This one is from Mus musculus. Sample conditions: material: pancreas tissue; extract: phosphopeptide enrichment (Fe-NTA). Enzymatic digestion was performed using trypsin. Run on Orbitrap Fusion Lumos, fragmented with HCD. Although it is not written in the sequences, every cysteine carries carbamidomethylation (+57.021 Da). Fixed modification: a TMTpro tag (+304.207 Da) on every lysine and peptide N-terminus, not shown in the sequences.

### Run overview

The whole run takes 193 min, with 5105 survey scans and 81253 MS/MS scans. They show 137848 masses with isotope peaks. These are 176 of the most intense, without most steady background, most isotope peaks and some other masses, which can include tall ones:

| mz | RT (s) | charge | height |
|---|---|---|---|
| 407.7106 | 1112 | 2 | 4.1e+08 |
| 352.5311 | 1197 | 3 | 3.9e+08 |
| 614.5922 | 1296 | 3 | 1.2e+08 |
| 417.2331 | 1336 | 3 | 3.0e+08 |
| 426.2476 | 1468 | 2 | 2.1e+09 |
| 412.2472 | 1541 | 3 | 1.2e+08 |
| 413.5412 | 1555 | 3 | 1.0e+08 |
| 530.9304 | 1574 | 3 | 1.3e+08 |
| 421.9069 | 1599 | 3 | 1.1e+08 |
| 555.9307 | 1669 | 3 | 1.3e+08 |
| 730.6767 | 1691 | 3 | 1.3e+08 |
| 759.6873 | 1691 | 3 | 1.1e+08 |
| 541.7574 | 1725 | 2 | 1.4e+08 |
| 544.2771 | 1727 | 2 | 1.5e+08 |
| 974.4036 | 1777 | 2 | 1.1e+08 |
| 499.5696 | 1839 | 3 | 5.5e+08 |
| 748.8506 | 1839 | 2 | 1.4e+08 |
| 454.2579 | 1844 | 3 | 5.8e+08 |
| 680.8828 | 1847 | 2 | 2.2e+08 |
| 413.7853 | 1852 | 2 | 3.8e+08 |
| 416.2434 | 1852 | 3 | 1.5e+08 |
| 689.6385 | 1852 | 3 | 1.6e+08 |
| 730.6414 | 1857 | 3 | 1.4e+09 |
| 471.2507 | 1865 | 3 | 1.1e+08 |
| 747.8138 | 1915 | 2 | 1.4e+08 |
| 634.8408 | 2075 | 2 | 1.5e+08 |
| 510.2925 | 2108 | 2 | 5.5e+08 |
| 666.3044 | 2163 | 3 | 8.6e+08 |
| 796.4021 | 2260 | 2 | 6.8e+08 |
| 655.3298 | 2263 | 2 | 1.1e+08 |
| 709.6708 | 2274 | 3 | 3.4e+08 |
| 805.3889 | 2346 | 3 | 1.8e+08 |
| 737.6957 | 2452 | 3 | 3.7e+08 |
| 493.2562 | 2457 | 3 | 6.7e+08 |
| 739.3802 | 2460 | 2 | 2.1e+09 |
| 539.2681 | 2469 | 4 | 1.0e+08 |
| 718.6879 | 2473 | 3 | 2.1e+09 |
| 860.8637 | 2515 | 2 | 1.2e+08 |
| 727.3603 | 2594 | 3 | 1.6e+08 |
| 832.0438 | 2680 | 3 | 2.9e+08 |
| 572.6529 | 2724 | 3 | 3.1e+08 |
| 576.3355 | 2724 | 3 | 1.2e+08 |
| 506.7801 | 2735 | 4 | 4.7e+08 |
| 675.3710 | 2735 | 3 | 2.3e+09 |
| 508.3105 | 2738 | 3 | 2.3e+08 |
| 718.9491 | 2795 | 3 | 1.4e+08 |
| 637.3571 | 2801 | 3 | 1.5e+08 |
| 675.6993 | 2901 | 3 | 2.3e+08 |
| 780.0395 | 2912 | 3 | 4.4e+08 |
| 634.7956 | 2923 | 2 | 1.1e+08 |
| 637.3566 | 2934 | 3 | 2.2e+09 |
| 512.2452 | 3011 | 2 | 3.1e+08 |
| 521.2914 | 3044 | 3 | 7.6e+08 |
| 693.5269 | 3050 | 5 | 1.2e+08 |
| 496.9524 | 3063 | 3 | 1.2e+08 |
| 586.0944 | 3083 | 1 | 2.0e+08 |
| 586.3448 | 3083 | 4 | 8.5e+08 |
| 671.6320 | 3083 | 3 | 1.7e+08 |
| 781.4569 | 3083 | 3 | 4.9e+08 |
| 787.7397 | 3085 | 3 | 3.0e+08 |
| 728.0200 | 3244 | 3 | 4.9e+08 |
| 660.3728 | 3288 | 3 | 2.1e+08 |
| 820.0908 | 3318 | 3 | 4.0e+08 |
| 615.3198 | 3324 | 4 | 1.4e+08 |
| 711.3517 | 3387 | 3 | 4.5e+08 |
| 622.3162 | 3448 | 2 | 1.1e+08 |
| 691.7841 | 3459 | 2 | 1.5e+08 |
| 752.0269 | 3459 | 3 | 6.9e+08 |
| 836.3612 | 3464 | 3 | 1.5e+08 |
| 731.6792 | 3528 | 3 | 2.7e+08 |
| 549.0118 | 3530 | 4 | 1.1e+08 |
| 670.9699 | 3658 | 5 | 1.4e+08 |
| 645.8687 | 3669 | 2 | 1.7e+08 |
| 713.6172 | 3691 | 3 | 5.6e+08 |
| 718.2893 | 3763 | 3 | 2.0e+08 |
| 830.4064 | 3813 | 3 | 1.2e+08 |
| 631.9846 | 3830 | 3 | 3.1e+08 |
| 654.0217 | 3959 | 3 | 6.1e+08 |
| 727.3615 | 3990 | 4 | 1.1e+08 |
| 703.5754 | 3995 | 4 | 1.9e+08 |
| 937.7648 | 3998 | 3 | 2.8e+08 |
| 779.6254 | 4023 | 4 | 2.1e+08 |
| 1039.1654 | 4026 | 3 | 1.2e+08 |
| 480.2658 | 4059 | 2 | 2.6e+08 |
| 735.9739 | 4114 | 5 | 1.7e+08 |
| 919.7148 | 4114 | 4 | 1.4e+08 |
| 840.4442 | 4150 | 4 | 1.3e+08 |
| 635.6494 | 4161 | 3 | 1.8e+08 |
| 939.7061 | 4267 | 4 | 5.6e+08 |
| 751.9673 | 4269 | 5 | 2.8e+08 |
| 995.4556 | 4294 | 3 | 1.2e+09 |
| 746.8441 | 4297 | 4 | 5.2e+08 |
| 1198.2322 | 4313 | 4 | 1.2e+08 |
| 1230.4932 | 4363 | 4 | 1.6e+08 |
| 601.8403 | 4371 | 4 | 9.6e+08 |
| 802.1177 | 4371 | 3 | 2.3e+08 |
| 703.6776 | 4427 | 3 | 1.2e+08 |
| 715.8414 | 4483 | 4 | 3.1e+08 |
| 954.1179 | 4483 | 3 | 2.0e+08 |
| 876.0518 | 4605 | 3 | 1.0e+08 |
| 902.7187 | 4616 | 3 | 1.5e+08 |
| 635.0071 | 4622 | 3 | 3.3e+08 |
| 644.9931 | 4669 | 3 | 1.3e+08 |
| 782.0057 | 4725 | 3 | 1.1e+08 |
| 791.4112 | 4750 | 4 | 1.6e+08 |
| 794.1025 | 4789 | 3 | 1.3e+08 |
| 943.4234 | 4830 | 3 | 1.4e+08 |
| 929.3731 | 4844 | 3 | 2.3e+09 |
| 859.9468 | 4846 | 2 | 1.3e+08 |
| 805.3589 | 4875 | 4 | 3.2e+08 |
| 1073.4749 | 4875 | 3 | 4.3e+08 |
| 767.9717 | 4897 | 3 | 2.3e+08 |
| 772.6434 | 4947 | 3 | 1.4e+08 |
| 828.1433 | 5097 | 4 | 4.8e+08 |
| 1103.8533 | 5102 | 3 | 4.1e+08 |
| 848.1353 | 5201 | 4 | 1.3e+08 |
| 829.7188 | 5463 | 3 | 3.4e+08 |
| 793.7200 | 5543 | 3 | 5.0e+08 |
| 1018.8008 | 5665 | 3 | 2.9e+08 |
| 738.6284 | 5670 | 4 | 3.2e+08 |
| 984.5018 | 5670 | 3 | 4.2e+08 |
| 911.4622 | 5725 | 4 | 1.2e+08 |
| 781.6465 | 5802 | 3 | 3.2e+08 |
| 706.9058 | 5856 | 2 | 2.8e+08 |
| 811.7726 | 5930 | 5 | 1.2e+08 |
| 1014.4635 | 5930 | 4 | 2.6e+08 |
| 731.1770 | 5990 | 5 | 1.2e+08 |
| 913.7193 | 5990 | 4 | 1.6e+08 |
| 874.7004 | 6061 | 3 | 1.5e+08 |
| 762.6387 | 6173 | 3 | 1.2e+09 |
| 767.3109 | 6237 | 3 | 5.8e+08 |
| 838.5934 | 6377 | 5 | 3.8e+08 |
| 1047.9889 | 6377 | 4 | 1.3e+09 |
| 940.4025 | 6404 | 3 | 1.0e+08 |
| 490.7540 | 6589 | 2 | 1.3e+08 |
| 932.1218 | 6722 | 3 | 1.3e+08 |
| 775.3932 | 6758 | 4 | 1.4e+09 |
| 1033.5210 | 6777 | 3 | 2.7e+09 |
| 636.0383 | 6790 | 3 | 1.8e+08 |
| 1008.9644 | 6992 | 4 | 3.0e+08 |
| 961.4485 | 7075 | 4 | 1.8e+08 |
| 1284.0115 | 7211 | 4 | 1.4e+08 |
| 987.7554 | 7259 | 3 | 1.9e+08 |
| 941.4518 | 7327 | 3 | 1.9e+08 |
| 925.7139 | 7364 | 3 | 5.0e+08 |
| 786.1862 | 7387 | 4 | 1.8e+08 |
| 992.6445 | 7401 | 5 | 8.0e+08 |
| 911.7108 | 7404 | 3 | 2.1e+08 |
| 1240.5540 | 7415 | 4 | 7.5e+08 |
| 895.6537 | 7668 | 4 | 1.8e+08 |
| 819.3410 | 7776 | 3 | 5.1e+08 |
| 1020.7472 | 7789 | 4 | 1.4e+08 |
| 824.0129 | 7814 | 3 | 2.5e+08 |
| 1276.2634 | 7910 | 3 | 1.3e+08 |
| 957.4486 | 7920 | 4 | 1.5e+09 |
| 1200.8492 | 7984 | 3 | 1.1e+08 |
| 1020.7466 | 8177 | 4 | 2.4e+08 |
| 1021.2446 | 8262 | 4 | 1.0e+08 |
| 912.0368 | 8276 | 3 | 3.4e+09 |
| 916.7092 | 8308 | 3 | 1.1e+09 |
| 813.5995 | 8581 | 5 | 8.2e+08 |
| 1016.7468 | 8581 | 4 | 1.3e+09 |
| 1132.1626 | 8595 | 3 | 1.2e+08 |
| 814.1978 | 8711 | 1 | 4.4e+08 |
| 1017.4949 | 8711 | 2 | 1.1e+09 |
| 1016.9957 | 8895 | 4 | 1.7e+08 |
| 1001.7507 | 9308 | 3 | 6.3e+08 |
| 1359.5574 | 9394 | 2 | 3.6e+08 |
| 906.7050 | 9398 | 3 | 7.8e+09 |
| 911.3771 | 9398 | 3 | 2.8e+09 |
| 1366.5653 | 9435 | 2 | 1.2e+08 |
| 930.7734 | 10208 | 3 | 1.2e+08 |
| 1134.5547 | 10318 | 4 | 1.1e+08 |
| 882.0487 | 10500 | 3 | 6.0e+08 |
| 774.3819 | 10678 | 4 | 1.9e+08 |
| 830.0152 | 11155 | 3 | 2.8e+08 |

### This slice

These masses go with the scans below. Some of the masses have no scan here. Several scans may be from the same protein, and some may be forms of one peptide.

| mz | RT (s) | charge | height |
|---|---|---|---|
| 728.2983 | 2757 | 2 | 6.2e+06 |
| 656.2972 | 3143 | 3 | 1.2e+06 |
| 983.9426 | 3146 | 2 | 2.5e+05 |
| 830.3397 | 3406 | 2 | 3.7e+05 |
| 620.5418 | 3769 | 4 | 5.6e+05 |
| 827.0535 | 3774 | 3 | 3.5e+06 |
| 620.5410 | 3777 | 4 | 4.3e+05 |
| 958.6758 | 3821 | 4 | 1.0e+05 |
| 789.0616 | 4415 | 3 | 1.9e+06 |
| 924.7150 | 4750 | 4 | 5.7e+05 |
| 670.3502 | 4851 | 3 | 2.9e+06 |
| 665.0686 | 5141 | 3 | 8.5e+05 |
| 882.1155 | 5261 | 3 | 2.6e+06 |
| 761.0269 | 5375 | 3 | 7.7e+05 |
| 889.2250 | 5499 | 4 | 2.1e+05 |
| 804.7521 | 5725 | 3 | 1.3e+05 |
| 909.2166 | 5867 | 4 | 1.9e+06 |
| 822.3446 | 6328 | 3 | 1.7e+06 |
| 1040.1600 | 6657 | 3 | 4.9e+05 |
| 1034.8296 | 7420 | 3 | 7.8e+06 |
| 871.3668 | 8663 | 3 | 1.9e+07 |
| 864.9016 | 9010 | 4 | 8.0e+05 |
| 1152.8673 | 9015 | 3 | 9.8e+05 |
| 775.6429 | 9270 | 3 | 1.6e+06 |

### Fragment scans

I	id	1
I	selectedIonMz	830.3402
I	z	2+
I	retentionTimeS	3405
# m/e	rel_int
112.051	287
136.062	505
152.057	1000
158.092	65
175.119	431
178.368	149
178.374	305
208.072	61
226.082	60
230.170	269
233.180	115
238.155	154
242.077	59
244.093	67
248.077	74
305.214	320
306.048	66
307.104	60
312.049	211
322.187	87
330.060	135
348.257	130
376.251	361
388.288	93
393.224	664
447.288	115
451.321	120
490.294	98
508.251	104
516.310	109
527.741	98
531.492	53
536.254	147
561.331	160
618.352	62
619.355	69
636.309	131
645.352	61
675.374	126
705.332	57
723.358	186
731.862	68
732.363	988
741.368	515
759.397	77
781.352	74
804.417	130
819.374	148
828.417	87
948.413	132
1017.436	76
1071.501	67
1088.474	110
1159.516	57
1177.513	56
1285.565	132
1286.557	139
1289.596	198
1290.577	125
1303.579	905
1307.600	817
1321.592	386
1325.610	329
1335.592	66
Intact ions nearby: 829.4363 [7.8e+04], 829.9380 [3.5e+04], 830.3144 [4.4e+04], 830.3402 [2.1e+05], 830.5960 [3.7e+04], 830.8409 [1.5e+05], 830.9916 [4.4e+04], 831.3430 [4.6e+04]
Plausible peptides:
#1 AAS[Phospho]ENS[Phospho]QDAFR (0.99)
Peak labels: y3 393.224, y1 175.119, b1 376.251, tag ion 305.214, y7-H3PO4 819.374, y8-H3PO4 948.413, y5 636.309, a1 348.257, b2 447.288, b3-H3PO4 516.310, y4 508.251, y2 322.187, b5-H3PO4 759.397, p-H3PO4(2+) 781.352, y1-NH3 158.092, b4-H3PO4 645.352, y6-H3PO4 705.332

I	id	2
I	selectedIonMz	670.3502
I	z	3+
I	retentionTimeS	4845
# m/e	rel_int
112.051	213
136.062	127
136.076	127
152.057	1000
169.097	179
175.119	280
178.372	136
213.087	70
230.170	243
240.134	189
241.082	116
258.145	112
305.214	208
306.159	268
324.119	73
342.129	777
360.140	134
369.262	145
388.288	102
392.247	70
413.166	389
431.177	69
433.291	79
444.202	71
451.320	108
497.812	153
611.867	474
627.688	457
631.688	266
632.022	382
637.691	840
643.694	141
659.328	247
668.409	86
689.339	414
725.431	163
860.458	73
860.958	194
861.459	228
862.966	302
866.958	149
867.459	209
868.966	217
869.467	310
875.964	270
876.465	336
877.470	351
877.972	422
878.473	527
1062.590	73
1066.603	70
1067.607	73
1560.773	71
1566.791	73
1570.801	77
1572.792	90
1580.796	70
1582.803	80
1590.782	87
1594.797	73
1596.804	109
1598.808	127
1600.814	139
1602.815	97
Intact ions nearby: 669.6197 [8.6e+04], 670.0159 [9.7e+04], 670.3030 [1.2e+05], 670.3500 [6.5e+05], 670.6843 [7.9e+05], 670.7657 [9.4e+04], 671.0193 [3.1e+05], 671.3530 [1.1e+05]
Plausible peptides:
#1 KQELDLNSS[Phospho]MR (0.65)
#2 KQELDLNS[Phospho]SMR (0.35)
These differ only in where the modification sits.
Peak labels under the best match: p-H3PO4(3+) 637.691, b5(2+) 611.867, y6-H3PO4 689.339, y1 175.119, y2 306.159, tag ion 305.214, b7(2+) 725.431, b3(2+) 497.812, b1(2+) 369.262, b6(2+) 668.409, b2(2+) 433.291

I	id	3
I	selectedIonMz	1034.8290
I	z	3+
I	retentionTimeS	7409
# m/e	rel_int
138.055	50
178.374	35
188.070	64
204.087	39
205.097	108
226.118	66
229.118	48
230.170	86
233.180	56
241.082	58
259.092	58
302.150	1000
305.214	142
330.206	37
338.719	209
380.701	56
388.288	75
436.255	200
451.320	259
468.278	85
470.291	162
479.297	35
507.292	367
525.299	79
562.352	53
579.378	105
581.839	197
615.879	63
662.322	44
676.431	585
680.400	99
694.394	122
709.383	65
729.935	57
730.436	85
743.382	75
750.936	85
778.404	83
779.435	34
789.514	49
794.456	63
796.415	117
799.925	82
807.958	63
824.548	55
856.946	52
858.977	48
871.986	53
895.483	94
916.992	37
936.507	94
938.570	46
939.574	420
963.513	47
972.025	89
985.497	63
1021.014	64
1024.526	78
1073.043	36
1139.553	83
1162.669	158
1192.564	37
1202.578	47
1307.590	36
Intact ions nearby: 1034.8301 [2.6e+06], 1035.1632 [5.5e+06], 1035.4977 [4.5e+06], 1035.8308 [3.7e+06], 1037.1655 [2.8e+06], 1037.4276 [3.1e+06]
Plausible peptides:
#1 SKDPGS[Phospho]PQLNQEAMADGVEGTPW (0.99)
Peak labels: y2 302.150, b3 939.574, b6-H3PO4(2+) 581.839, b3(2+) 470.291, b6-H3PO4 1162.669, tag ion 305.214, b8-H3PO4(2+) 694.394, y1 205.097, b12-H3PO4(2+) 936.507, b13-H3PO4(2+) 972.025, b9-H3PO4(2+) 750.936, b9(2+) 799.925, b8(2+) 743.382, internal-PQ 226.118, b13(2+) 1021.014, b10-H3PO4(2+) 807.958, b12(2+) 985.497, b2 824.548, b11-H3PO4(2+) 871.986, b10(2+) 856.946, internal-VE 229.118

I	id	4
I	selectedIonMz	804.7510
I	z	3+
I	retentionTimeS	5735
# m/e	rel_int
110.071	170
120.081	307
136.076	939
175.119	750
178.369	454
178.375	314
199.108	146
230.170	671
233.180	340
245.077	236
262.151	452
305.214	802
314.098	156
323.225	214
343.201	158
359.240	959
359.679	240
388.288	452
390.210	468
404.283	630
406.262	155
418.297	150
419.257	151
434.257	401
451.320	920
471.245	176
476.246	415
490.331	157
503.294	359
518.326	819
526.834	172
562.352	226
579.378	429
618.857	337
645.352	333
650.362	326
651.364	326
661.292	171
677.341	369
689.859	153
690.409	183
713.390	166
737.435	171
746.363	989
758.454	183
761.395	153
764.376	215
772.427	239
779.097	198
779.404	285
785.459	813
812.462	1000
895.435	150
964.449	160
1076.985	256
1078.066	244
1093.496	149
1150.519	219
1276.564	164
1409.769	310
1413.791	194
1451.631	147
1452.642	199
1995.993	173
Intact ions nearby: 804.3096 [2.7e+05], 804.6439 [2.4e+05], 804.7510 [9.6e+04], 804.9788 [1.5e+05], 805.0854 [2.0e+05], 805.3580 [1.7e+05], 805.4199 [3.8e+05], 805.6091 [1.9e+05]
Plausible peptides: no confident match

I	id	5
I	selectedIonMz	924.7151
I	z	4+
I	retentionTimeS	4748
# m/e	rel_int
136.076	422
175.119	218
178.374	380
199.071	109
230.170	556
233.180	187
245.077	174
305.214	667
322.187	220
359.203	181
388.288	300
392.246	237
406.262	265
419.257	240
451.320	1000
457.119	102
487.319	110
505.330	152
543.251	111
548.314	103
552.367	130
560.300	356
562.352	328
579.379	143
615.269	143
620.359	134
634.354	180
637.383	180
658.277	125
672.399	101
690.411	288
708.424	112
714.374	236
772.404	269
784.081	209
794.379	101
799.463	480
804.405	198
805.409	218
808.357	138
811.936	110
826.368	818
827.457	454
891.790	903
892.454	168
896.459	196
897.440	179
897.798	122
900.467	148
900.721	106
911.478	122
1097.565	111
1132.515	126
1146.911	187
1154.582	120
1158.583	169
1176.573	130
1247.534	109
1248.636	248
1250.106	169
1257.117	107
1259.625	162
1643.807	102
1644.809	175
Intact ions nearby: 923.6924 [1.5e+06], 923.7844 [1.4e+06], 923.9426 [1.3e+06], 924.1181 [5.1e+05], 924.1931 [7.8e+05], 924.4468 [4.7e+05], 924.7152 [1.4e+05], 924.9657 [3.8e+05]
Plausible peptides:
#1 NTCNSTEKPEELVRT[Phospho]PEEANAGEK (0.60)
#2 NTCNS[Phospho]TEKPEELVRTPEEANAGEK (0.20)
#3 NTCNST[Phospho]EKPEELVRTPEEANAGEK (0.05)
These differ only in where the modification sits.
Peak labels under the best match: y1 451.320, tag ion 305.214, y2-H2O 562.352, y4-H2O 690.411, b8(2+) 772.404, y9 1248.636, b1 419.257, y3 637.383, y3-NH3 620.359, y4 708.424, b4 794.379

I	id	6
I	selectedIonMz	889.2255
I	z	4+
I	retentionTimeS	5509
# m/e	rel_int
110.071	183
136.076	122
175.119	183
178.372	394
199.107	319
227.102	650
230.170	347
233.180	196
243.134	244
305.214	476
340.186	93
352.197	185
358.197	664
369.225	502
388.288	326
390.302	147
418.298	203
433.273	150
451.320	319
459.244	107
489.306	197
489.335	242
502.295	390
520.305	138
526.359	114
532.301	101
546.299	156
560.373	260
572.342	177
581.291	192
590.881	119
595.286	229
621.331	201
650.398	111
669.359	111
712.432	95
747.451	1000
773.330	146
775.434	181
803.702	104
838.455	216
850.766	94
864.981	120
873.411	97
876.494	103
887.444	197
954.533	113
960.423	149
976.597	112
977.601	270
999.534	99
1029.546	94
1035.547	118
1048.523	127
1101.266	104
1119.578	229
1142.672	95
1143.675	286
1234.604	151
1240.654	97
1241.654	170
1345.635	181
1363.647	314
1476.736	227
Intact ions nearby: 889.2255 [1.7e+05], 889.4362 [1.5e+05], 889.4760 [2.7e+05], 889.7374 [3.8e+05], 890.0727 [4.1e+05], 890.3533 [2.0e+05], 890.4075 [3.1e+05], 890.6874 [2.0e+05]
Plausible peptides:
#1 IAAPELQKGDS[Phospho]DSEEDEPAKK (0.50)
#2 IAAPELQKGDSDS[Phospho]EEDEPAKK (0.40)
These differ only in where the modification sits.
Peak labels under the best match: tag ion 305.214, y1 451.320, b3 560.373, b2 489.335, b1 418.298, a1 390.302, y5(2+) 590.881, y4(2+) 526.359

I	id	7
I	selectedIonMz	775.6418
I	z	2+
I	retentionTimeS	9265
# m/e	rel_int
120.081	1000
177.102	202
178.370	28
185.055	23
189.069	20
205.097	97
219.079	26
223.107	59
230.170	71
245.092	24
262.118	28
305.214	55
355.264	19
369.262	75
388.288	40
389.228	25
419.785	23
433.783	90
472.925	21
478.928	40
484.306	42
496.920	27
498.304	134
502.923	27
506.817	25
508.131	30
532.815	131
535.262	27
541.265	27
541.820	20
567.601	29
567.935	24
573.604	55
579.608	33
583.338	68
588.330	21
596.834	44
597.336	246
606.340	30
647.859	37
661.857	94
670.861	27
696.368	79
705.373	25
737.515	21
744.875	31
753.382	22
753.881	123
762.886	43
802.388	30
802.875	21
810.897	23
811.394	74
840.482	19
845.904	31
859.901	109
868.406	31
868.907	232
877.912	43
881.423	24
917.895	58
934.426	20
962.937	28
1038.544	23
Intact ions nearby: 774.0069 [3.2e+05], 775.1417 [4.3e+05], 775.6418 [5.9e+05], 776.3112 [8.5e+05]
Plausible peptides: unassigned

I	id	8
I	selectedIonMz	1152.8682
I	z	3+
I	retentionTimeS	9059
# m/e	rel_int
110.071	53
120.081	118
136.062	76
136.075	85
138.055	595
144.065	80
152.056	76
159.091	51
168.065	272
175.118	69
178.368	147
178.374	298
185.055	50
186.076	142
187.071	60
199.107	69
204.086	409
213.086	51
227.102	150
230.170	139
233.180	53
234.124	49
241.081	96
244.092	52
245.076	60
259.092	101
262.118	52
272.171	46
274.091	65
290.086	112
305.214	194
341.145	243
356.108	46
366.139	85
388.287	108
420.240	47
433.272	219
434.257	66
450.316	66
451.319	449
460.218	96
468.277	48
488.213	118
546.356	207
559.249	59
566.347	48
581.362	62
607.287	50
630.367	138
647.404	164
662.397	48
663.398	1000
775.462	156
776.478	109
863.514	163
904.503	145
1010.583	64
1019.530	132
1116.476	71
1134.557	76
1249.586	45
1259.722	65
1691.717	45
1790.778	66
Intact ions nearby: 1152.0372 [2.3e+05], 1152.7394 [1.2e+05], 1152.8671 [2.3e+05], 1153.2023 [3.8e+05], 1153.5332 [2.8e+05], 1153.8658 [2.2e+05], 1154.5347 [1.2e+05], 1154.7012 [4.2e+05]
Plausible peptides:
#1 QITQEDDDS[Phospho]DEEVAPENFFSLPDK (0.99)
Peak labels: y3 663.398, y1 451.319, internal-PEN 341.145, b1 433.272, b2 546.356, tag ion 305.214, b3 647.404, y5 863.514, b4 775.462, b5 904.503, b6 1019.530, internal-PENF 488.213, Imm-F 120.081, y4 776.478, b7 1134.557, b13-H3PO4 1790.778, y6 1010.583, y2 566.347, b12-H3PO4 1691.717, b8 1249.586

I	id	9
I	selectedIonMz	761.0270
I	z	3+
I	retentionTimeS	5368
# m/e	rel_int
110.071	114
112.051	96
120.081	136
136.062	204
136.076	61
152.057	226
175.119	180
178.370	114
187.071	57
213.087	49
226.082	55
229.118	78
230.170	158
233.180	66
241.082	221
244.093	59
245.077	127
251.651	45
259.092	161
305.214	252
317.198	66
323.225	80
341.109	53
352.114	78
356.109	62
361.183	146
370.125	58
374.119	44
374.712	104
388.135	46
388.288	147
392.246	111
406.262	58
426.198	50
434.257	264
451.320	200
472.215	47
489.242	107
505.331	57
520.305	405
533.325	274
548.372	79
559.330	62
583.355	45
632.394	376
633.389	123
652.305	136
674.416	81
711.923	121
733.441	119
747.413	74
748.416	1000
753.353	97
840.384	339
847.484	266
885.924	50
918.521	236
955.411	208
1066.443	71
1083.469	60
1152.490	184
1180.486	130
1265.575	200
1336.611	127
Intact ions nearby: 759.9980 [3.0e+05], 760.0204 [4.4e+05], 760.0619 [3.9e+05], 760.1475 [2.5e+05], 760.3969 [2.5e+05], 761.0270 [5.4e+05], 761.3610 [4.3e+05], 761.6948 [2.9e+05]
Plausible peptides:
#1 SQIDVALS[Phospho]QDSTYQGER (0.99)
Peak labels: b4 748.416, b2 520.305, y7 840.384, b5 847.484, tag ion 305.214, b6 918.521, y8 955.411, y11-H3PO4 1265.575, y10-H3PO4 1152.490, y1 175.119, y3 361.183, y5 652.305, y12-H3PO4 1336.611, b3 633.389, b1 392.246, y4 489.242, y6 753.353, internal-ID 229.118, y9-NH3 1066.443, Imm-Y 136.076, y9 1083.469, internal-QD 244.093, internal-GE 187.071, y4-NH3 472.215

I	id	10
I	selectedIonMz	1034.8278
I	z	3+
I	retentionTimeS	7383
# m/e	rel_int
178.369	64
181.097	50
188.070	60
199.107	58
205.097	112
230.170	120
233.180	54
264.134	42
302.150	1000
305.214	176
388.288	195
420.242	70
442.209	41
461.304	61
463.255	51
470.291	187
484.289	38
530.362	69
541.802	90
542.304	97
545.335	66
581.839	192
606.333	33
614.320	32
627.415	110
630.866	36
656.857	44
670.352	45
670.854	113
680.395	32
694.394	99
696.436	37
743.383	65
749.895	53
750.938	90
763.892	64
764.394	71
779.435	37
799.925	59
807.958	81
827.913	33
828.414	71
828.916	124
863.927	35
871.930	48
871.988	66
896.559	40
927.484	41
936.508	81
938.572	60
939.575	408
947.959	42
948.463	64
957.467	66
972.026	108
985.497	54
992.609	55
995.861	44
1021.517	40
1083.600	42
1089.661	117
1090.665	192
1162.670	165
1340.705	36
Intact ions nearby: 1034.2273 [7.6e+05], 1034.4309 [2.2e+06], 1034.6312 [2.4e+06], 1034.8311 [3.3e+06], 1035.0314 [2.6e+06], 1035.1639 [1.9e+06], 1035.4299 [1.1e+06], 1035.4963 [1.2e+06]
The same precursor as scan 3 and at about the same time. The peaks in common include scan 3's b3, b3(2+), b8(2+), b9(2+), b12(2+), y1 and y2.
Plausible peptides:
#1 SKDPGS[Phospho]PQLNQEAMADGVEGTPW (0.90)
Peak labels: y2 302.150, b3 939.575, b6-H3PO4(2+) 581.839, b3(2+) 470.291, tag ion 305.214, b6-H3PO4 1162.670, y1 205.097, b13-H3PO4(2+) 972.026, b8-H3PO4(2+) 694.394, b9-H3PO4(2+) 750.938, b10-H3PO4(2+) 807.958, b12-H3PO4(2+) 936.508, b11-H3PO4(2+) 871.988, b8(2+) 743.383, b9(2+) 799.925, internal-TP 199.107, b12(2+) 985.497, internal-TP-H2O 181.097, b7-H2O(2+) 670.352, y4-H2O 442.209

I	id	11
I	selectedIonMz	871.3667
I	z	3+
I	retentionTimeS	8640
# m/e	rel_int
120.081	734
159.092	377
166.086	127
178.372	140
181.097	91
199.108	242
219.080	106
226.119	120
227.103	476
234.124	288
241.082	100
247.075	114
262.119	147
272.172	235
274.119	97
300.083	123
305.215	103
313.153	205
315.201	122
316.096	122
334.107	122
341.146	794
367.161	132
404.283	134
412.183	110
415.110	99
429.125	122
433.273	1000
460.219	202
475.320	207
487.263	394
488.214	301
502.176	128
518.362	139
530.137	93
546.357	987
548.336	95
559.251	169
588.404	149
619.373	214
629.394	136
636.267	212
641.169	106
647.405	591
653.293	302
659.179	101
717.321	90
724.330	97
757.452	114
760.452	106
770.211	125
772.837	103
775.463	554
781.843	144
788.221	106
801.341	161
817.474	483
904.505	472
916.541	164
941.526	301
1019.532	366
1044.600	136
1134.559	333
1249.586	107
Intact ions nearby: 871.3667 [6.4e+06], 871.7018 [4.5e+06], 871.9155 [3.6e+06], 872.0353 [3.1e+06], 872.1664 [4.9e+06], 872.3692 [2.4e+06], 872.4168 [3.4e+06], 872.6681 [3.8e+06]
Compared with scan 8, the neutral mass is about 844.50 Da lighter. The peaks in common include scan 8's b1, b2, b3, b4, b5, b6, b7 and b8.
Plausible peptides:
#1 QITQEDDDS[Phospho]DEEVAPENFF (0.99)
Peak labels: b1 433.273, b2 546.357, internal-PEN 341.146, Imm-F 120.081, b3 647.405, b4 775.463, internal-PE 227.103, b5 904.505, b6 1019.532, b7 1134.559, y5 653.293, internal-PENF 488.214, internal-NF-CO 234.124, internal-PE-CO 199.108, y5-NH3 636.267, y2 313.153, internal-NF 262.119, a2 518.362, b3-H2O 629.394, y1 166.086, b4-H2O 757.452, internal-APEN 412.183, b8 1249.586, tag ion 305.215, y6 724.330

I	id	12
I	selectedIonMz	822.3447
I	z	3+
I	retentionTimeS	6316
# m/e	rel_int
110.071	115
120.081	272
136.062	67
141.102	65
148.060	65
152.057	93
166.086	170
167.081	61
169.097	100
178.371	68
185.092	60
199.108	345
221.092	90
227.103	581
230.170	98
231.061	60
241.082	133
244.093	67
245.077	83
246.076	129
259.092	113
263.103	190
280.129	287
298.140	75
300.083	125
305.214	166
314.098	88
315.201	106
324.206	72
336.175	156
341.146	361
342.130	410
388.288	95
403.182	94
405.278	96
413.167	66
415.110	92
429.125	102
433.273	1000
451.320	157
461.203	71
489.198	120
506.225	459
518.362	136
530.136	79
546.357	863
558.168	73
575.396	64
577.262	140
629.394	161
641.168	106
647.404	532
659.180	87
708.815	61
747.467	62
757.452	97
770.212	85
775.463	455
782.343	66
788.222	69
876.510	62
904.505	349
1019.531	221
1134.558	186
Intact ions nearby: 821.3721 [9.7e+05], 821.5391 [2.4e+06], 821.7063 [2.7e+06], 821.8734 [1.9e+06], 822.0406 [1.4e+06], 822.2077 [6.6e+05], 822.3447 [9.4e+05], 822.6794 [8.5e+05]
Compared with scan 11, the neutral mass is about 147.07 Da lighter. Shared peaks include that scan's b1, b2, b3, b4, b5, b6, b7 and y1. Shifted by that mass: that scan's y5 to 506.225 (y4 here), y6 to 577.262 (y5 here).
Plausible peptides:
#1 QITQEDDDS[Phospho]DEEVAPENF (0.99)
Peak labels: b1 433.273, b2 546.357, internal-PE 227.103, b3 647.404, y4 506.225, b4 775.463, internal-PEN 341.146, b5 904.505, internal-PE-CO 199.108, y2 280.129, Imm-F 120.081, b6 1019.531, y2-NH3 263.103, b7 1134.558, y1 166.086, tag ion 305.214, b3-H2O 629.394, y5 577.262, a2 518.362, internal-EE-H2O 241.082, y4-NH3 489.198, internal-EE 259.092, internal-AP 169.097, b4-H2O 757.452, a1 405.278, internal-ED 245.077, internal-APE 298.140, internal-EN 244.093, internal-AP-CO 141.102, a4 747.467, a5 876.510, internal-DD 231.061

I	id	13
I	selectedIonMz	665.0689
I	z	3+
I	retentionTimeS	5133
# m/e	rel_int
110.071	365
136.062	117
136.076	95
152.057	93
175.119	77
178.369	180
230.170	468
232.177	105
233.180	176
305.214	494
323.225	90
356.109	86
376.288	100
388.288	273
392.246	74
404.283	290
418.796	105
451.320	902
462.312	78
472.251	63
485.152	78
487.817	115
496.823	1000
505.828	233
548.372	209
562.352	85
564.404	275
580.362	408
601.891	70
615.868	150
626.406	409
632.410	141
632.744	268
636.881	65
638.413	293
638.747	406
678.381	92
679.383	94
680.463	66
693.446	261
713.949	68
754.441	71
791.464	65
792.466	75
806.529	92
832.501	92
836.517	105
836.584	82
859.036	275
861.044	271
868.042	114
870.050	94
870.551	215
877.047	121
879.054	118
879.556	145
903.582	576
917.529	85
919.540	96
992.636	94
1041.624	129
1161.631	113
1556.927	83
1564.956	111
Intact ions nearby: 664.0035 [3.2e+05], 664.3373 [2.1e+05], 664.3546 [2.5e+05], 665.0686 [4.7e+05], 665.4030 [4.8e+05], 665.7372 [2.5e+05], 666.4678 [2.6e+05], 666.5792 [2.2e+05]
Plausible peptides:
#1 VKSS[Phospho]PLIEK (0.98)
Peak labels: b4-H3PO4(2+) 496.823, y1 451.320, y5 903.582, tag ion 305.214, y2 580.362, b1 404.283, p-H3PO4(3+) M+1 632.744, y3 693.446, p-H3PO4(3+) 632.410, b2(2+) 418.796, a1 376.288, b4-H3PO4 992.636, y4 806.529, y2-H2O 562.352, b2 836.584, b3(2+) 462.312, b6-H3PO4(2+) 601.891

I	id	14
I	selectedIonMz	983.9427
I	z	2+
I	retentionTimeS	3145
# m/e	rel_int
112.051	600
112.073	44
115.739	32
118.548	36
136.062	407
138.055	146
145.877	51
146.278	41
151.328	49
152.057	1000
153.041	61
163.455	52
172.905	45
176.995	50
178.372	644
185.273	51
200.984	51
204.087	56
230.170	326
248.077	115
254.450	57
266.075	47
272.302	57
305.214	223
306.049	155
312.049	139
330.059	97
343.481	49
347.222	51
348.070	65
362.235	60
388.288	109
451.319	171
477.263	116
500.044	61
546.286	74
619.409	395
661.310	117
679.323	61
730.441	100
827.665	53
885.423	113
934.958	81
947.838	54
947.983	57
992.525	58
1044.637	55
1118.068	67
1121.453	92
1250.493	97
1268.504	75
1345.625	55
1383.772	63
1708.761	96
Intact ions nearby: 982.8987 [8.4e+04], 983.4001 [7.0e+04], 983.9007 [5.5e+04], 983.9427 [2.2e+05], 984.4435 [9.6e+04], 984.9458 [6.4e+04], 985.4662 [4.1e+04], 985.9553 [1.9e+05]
Plausible peptides:
#1 GDSDS[Phospho]EEDEPAK (0.55)
#2 GDS[Phospho]DSEEDEPAK (0.40)
These differ only in where the modification sits.
Peak labels under the best match: y3 619.409, tag ion 305.214, y1 451.319, b4-H2O 661.310, b2 477.263, y4-H2O 730.441, b9-H3PO4 1250.493, b8-H3PO4 1121.453, p-H3PO4(2+) 934.958, b3-H2O 546.286, b4 679.323, b1 362.235, y6 992.525

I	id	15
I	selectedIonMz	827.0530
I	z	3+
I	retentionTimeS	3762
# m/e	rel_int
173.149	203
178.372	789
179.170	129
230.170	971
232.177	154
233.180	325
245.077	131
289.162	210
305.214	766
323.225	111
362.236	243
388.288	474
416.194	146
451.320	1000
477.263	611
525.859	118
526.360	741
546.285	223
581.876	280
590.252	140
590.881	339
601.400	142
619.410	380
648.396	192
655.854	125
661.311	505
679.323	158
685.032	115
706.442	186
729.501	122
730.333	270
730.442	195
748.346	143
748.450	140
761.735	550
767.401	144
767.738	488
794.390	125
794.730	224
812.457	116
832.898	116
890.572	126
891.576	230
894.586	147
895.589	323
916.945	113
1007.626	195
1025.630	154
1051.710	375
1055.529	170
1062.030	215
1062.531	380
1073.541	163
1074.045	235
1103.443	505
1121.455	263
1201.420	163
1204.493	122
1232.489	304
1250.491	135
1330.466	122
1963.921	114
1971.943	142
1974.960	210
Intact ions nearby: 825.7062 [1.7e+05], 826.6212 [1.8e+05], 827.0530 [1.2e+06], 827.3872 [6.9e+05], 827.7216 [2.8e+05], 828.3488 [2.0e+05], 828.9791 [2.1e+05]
Plausible peptides:
#1 GDS[Phospho]DS[Phospho]EEDEPAKK (0.99)
Peak labels: y1 451.320, tag ion 305.214, y4(2+) 526.360, b2 477.263, b4-H3PO4 661.311, y4 1051.710, y5(2+) 590.881, y5-H2O(2+) 581.876, b1 362.236, p-H3PO4(3+) M+1 794.730, b3-H3PO4 546.285, internal-EPAK 730.442, y6(2+) 648.396, b8-H3PO4 1201.420, internal-PAK 601.400, p-H3PO4(3+) 794.390, b9-H3PO4 1330.466

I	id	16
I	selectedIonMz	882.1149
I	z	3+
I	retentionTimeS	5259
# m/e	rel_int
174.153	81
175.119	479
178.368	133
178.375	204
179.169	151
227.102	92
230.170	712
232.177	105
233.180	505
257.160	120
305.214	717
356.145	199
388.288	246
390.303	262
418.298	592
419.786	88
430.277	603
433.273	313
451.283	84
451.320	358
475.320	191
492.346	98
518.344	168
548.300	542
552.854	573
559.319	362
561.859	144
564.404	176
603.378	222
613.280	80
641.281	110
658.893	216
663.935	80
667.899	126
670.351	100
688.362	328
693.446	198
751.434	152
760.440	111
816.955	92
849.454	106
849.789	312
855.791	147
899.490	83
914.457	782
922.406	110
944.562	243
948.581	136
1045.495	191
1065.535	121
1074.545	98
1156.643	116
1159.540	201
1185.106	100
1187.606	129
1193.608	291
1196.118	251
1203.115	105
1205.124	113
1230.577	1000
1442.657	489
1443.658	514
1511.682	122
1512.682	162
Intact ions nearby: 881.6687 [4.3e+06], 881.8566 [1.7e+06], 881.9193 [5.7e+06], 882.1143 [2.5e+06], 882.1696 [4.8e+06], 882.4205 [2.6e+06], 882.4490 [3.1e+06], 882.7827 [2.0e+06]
Plausible peptides:
#1 LGQKS[Phospho]PDANMPEEEGVVR (0.99)
Peak labels: y11 1230.577, y8 914.457, tag ion 305.214, y4 430.277, b1 418.298, b5-H3PO4(2+) 552.854, y13 M+1 1443.658, y13 1442.657, y1 175.119, y5 559.319, y6 688.362, p-H3PO4(3+) M+1 849.789, a1 390.303, b3 603.378, b7-H3PO4(2+) 658.893, y10 1159.540, internal-PEE 356.145, b2 475.320, y9 1045.495, b4(2+) 518.344, y14-H3PO4 M+1 1512.682, b9-H3PO4(2+) 751.434, y14-H3PO4 1511.682, y2-NH3 257.160, internal-PEEEGV 641.281, p-H3PO4(3+) 849.454, y6-H2O 670.351, b10-H3PO4(2+) 816.955, internal-PE 227.102

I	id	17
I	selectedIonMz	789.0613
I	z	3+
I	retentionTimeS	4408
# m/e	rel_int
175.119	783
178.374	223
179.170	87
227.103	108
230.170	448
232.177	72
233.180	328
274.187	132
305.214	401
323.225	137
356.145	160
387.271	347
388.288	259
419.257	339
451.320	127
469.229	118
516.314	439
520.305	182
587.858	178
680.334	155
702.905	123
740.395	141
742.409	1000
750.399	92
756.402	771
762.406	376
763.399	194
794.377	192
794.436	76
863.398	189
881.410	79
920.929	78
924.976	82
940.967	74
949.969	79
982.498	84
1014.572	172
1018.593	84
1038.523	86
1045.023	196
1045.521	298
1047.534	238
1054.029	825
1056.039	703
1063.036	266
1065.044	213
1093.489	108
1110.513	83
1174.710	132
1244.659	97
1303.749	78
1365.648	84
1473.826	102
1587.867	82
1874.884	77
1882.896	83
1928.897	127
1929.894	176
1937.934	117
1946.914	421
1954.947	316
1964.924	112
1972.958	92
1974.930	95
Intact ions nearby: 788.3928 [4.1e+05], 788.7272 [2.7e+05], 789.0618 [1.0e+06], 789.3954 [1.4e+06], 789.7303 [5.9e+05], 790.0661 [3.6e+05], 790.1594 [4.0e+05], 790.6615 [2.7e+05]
Plausible peptides:
#1 NTCNS[Phospho]TEKPEELVR (0.70)
#2 NTCNST[Phospho]EKPEELVR (0.30)
These differ only in where the modification sits.
Peak labels under the best match: y6 742.409, y1 175.119, p-H3PO4(3+) 756.402, y4 516.314, y13 1946.914, tag ion 305.214, y3 387.271, b1 419.257, b8-H3PO4(2+) 763.399, b4 794.377, b5-H3PO4 863.398, b2 520.305, y7(2+) 587.858, y13-NH3 1929.894, internal-PEE 356.145, b3 680.334, y2 274.187, y7 1174.710, y13-H2O 1928.897, y9(2+) 702.905, internal-PEEL 469.229, internal-PE 227.103, b7-H3PO4 1093.489, y10-H3PO4 1473.826, y13-H3PO4(2+) 924.976, y11-H3PO4 1587.867, y8 1303.749, y11-H3PO4(2+) 794.436, b11-H3PO4(2+) 940.967

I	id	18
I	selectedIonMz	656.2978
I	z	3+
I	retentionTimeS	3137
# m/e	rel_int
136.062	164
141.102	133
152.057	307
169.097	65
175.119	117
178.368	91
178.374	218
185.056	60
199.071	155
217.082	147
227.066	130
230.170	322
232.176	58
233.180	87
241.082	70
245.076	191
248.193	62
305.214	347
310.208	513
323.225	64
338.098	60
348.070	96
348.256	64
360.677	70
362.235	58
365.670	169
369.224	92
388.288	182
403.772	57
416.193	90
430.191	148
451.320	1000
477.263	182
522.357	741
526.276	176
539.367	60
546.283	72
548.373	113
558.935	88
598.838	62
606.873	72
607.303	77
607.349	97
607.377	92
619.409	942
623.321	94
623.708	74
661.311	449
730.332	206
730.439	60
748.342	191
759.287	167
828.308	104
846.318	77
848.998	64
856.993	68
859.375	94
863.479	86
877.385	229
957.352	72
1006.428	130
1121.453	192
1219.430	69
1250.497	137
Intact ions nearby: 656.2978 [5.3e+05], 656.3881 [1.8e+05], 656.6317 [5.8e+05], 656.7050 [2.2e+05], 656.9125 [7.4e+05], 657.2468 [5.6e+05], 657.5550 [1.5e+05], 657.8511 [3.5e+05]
Relative to scan 15, the neutral mass is about 512.27 Da lighter. Shared peaks include that scan's b1, b2 and y1.
Plausible peptides:
#1 GDS[Phospho]DSEEDEPAK (0.99)
Peak labels: y1 451.320, y3 619.409, y2 522.357, y3(2+) 310.208, b4-H3PO4 661.311, tag ion 305.214, b6-H3PO4 877.385, b8-H3PO4 1121.453, internal-ED 245.076, b5-H3PO4 748.342, b2 477.263, b4 759.287, internal-SE-H2O 199.071, internal-SE 217.082, b9-H3PO4 1250.497, internal-PA-CO 141.102, internal-ED-H2O 227.066, b7-H3PO4 1006.428, b5-H2O 828.308, y5 863.479, b5 846.318, b6-H2O 957.352, b3-H3PO4 546.283, b8 1219.430, internal-PA 169.097, y4-H2O 730.439, b1 362.235

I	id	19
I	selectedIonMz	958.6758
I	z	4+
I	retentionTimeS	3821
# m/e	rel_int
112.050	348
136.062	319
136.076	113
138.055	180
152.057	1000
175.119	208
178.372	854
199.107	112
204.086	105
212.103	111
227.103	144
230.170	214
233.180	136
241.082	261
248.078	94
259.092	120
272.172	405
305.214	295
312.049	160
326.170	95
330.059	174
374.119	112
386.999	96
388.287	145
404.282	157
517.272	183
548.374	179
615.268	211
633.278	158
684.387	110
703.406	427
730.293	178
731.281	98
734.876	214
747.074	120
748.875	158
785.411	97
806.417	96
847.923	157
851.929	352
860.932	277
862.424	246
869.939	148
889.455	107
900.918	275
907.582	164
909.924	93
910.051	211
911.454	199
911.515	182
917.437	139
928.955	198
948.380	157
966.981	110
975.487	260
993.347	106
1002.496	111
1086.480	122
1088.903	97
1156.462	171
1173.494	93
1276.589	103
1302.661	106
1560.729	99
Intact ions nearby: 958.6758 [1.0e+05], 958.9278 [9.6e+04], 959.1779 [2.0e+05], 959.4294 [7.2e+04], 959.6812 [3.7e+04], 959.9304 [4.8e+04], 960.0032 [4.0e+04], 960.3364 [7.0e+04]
Plausible peptides:
#1 VGQNPDTASQGHPEVQAPS[Phospho]QTGSPEAEN[Deamidated]GCGSPR (0.80)
Peak labels: b4 703.406, y2 272.172, tag ion 305.214, b16(2+) 975.487, y6-H2O 615.268, y1 175.119, b15(2+) 911.454, y7-H2O 730.293, y11-H2O 1156.462, b12(2+) 748.875, y6 633.278, b1 404.282, y9 948.380, b17-NH3(2+) 1002.496, b10 1302.661, y7-NH3 731.281, internal-PEV 326.170

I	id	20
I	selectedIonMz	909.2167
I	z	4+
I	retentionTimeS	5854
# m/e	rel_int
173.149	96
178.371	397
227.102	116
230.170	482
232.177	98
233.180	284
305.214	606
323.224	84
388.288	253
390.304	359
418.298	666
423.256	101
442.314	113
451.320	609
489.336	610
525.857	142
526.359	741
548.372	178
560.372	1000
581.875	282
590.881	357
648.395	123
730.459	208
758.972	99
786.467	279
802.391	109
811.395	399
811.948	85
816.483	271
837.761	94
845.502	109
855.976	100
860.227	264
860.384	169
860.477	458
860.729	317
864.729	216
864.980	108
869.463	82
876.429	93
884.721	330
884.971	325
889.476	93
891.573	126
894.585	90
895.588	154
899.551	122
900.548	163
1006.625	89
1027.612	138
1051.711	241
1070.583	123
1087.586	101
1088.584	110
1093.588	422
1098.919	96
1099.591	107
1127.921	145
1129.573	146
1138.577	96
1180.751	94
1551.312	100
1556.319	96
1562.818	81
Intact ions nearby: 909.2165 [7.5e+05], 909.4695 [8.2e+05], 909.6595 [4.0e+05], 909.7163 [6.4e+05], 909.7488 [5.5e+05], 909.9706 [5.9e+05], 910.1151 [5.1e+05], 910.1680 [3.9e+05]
Against scan 15, this peptide measures about 1154.70 Da heavier. Shared peaks include that scan's y1, y4, y4(2+), y5(2+) and y6(2+).
Plausible peptides:
#1 IAAPELQKGDS[Phospho]DS[Phospho]EEDEPAKK (0.99)
Peak labels: b3 560.372, y4(2+) 526.359, b1 418.298, b2 489.336, y1 451.320, tag ion 305.214, a1 390.304, y5(2+) 590.881, p-H3PO4(4+) 884.721, p-H3PO4(4+) M+1 884.971, y5-H2O(2+) 581.875, b5 786.467, b10(2+) 816.483, y4 1051.711, b8(2+) 730.459, internal-PELQK 900.548, b7 1027.612, y6(2+) 648.395, b6 899.551, internal-PE 227.102, y2(2+) 442.314, b9(2+) 758.972, y5 1180.751, y9-H3PO4(2+) 811.948, y10-H3PO4(2+) 869.463

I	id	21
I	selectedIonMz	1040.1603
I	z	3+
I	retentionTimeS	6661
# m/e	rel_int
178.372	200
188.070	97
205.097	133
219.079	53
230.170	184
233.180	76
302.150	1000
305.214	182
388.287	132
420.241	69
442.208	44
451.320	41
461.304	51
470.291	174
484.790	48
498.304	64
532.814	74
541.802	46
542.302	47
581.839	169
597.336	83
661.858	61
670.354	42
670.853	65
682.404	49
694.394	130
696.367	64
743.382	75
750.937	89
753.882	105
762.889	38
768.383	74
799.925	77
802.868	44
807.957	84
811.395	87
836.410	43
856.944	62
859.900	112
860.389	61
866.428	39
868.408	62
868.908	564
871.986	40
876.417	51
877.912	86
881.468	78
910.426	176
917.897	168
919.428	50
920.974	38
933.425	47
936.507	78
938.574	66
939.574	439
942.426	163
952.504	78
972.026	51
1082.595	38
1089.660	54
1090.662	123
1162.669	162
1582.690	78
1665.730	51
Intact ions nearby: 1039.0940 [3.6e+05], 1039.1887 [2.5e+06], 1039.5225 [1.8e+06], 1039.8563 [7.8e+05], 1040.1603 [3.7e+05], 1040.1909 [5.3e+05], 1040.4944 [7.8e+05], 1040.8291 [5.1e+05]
Relative to scan 3, the neutral mass is about 15.99 Da heavier. Recurring here: scan 3's b3, b3(2+), b8(2+), b9(2+), b10(2+), y1 and y2.
Plausible peptides:
#1 SKDPGS[Phospho]PQLNQEAM[Oxidation]ADGVEGTPW (0.99)
Peak labels: y2 302.150, b3 939.574, tag ion 305.214, b3(2+) 470.291, b6-H3PO4(2+) 581.839, b6-H3PO4 1162.669, y1 205.097, b8-H3PO4(2+) 694.394, b9-H3PO4(2+) 750.937, b10-H3PO4(2+) 807.957, b12-H3PO4(2+) 936.507, b9(2+) 799.925, b8(2+) 743.382, b7-H2O(2+) M+1 670.853, b10(2+) 856.944, internal-AM[Oxidation] 219.079, b13-H3PO4(2+) 972.026, y4-H2O 442.208, b7-H2O(2+) 670.354, b11-H3PO4(2+) 871.986, b11(2+) 920.974

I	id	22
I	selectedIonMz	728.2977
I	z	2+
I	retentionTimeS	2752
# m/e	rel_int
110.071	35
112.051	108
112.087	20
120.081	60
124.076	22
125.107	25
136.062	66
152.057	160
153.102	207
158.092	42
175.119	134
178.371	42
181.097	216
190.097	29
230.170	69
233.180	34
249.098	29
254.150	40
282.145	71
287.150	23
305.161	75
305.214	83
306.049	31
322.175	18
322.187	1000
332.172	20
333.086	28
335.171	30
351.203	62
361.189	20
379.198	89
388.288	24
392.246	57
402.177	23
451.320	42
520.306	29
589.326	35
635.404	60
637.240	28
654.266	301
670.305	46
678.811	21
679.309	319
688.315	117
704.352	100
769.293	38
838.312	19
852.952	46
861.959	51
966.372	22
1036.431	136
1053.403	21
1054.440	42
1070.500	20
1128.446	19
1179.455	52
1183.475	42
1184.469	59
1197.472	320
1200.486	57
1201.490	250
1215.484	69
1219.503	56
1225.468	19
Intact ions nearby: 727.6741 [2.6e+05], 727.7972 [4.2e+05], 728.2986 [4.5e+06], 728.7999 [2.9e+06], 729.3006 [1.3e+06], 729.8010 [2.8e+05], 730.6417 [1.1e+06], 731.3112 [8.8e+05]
Plausible peptides:
#1 SQS[Phospho]DCGDFR (0.99)
Peak labels: y2 322.187, p-H3PO4(2+) 679.309, y5 654.266, b7-H3PO4 1036.431, y1 175.119, b4-H3PO4 704.352, tag ion 305.214, y2-NH3 305.161, Imm-F 120.081, b1 392.246, y1-NH3 158.092, y6 769.293, b3-H3PO4 589.326, b2 520.306, internal-DCG 333.086, y5-NH3 637.240, y8-H3PO4 966.372, Imm-R-NH3 112.087, y7-H3PO4 838.312

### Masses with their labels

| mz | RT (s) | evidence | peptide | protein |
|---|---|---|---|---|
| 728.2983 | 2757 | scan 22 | SQS[Phospho]DCGDFR | Rcsd1 |
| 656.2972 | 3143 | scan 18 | GDS[Phospho]DSEEDEPAK | Prcc |
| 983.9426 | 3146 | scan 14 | GDSDS[Phospho]EEDEPAK (site uncertain) | Prcc |
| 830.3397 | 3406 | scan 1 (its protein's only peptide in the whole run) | AAS[Phospho]ENS[Phospho]QDAFR | Ikzf1 (rests on one peptide) |
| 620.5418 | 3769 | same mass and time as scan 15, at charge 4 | GDS[Phospho]DS[Phospho]EEDEPAKK | Prcc |
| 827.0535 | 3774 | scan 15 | GDS[Phospho]DS[Phospho]EEDEPAKK | Prcc |
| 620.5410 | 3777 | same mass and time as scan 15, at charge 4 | GDS[Phospho]DS[Phospho]EEDEPAKK | Prcc |
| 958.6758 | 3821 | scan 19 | VGQNPDTASQGHPEVQAPS[Phospho]QTGSPEAEN[Deamidated]GCGSPR (uncertain) | Rcsd1, if the peptide is right |
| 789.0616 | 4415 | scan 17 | NTCNS[Phospho]TEKPEELVR (site uncertain) | Rcsd1 |
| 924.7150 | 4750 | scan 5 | NTCNSTEKPEELVRT[Phospho]PEEANAGEK (site uncertain) | Rcsd1 |
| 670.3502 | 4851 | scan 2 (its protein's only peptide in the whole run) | KQELDLNSS[Phospho]MR (site uncertain) | Pals1 (rests on one peptide) |
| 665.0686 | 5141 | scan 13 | VKSS[Phospho]PLIEK | Rcsd1 |
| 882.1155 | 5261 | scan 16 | LGQKS[Phospho]PDANMPEEEGVVR | Rcsd1 |
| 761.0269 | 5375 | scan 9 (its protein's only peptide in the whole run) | SQIDVALS[Phospho]QDSTYQGER | Upf1 (rests on one peptide) |
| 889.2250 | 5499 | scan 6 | IAAPELQKGDS[Phospho]DSEEDEPAKK (site uncertain) | Prcc |
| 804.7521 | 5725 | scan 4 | unlabelled | - |
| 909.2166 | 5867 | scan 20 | IAAPELQKGDS[Phospho]DS[Phospho]EEDEPAKK | Prcc |
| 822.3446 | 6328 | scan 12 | QITQEDDDS[Phospho]DEEVAPENF | Prcc |
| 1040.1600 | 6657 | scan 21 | SKDPGS[Phospho]PQLNQEAM[Oxidation]ADGVEGTPW | Rcsd1 |
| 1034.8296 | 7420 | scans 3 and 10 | SKDPGS[Phospho]PQLNQEAMADGVEGTPW | Rcsd1 |
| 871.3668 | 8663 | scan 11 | QITQEDDDS[Phospho]DEEVAPENFF | Prcc |
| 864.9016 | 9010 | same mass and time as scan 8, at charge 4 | QITQEDDDS[Phospho]DEEVAPENFFSLPDK | Prcc |
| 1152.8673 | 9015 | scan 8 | QITQEDDDS[Phospho]DEEVAPENFFSLPDK | Prcc |
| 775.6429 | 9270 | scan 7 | unlabelled | - |

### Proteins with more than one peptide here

- Scans 3, 5, 10, 13, 16, 17, 21 and 22: 6 peptides of CapZ-interacting protein (Rcsd1, Q3UZA1). These scans cover residues 80-88, 177-185, 211-233, 242-265 and 329-346 of its 412 residues. Scan 19 may belong here too.
- Scans 6, 8, 11, 12, 14, 15, 18 and 20: 6 peptides of Papillary Renal Cell carcinoma (Translocation-associated) (Prcc, Q9EQC8). These scans cover residues 147-167 and 259-282 of its 491 residues.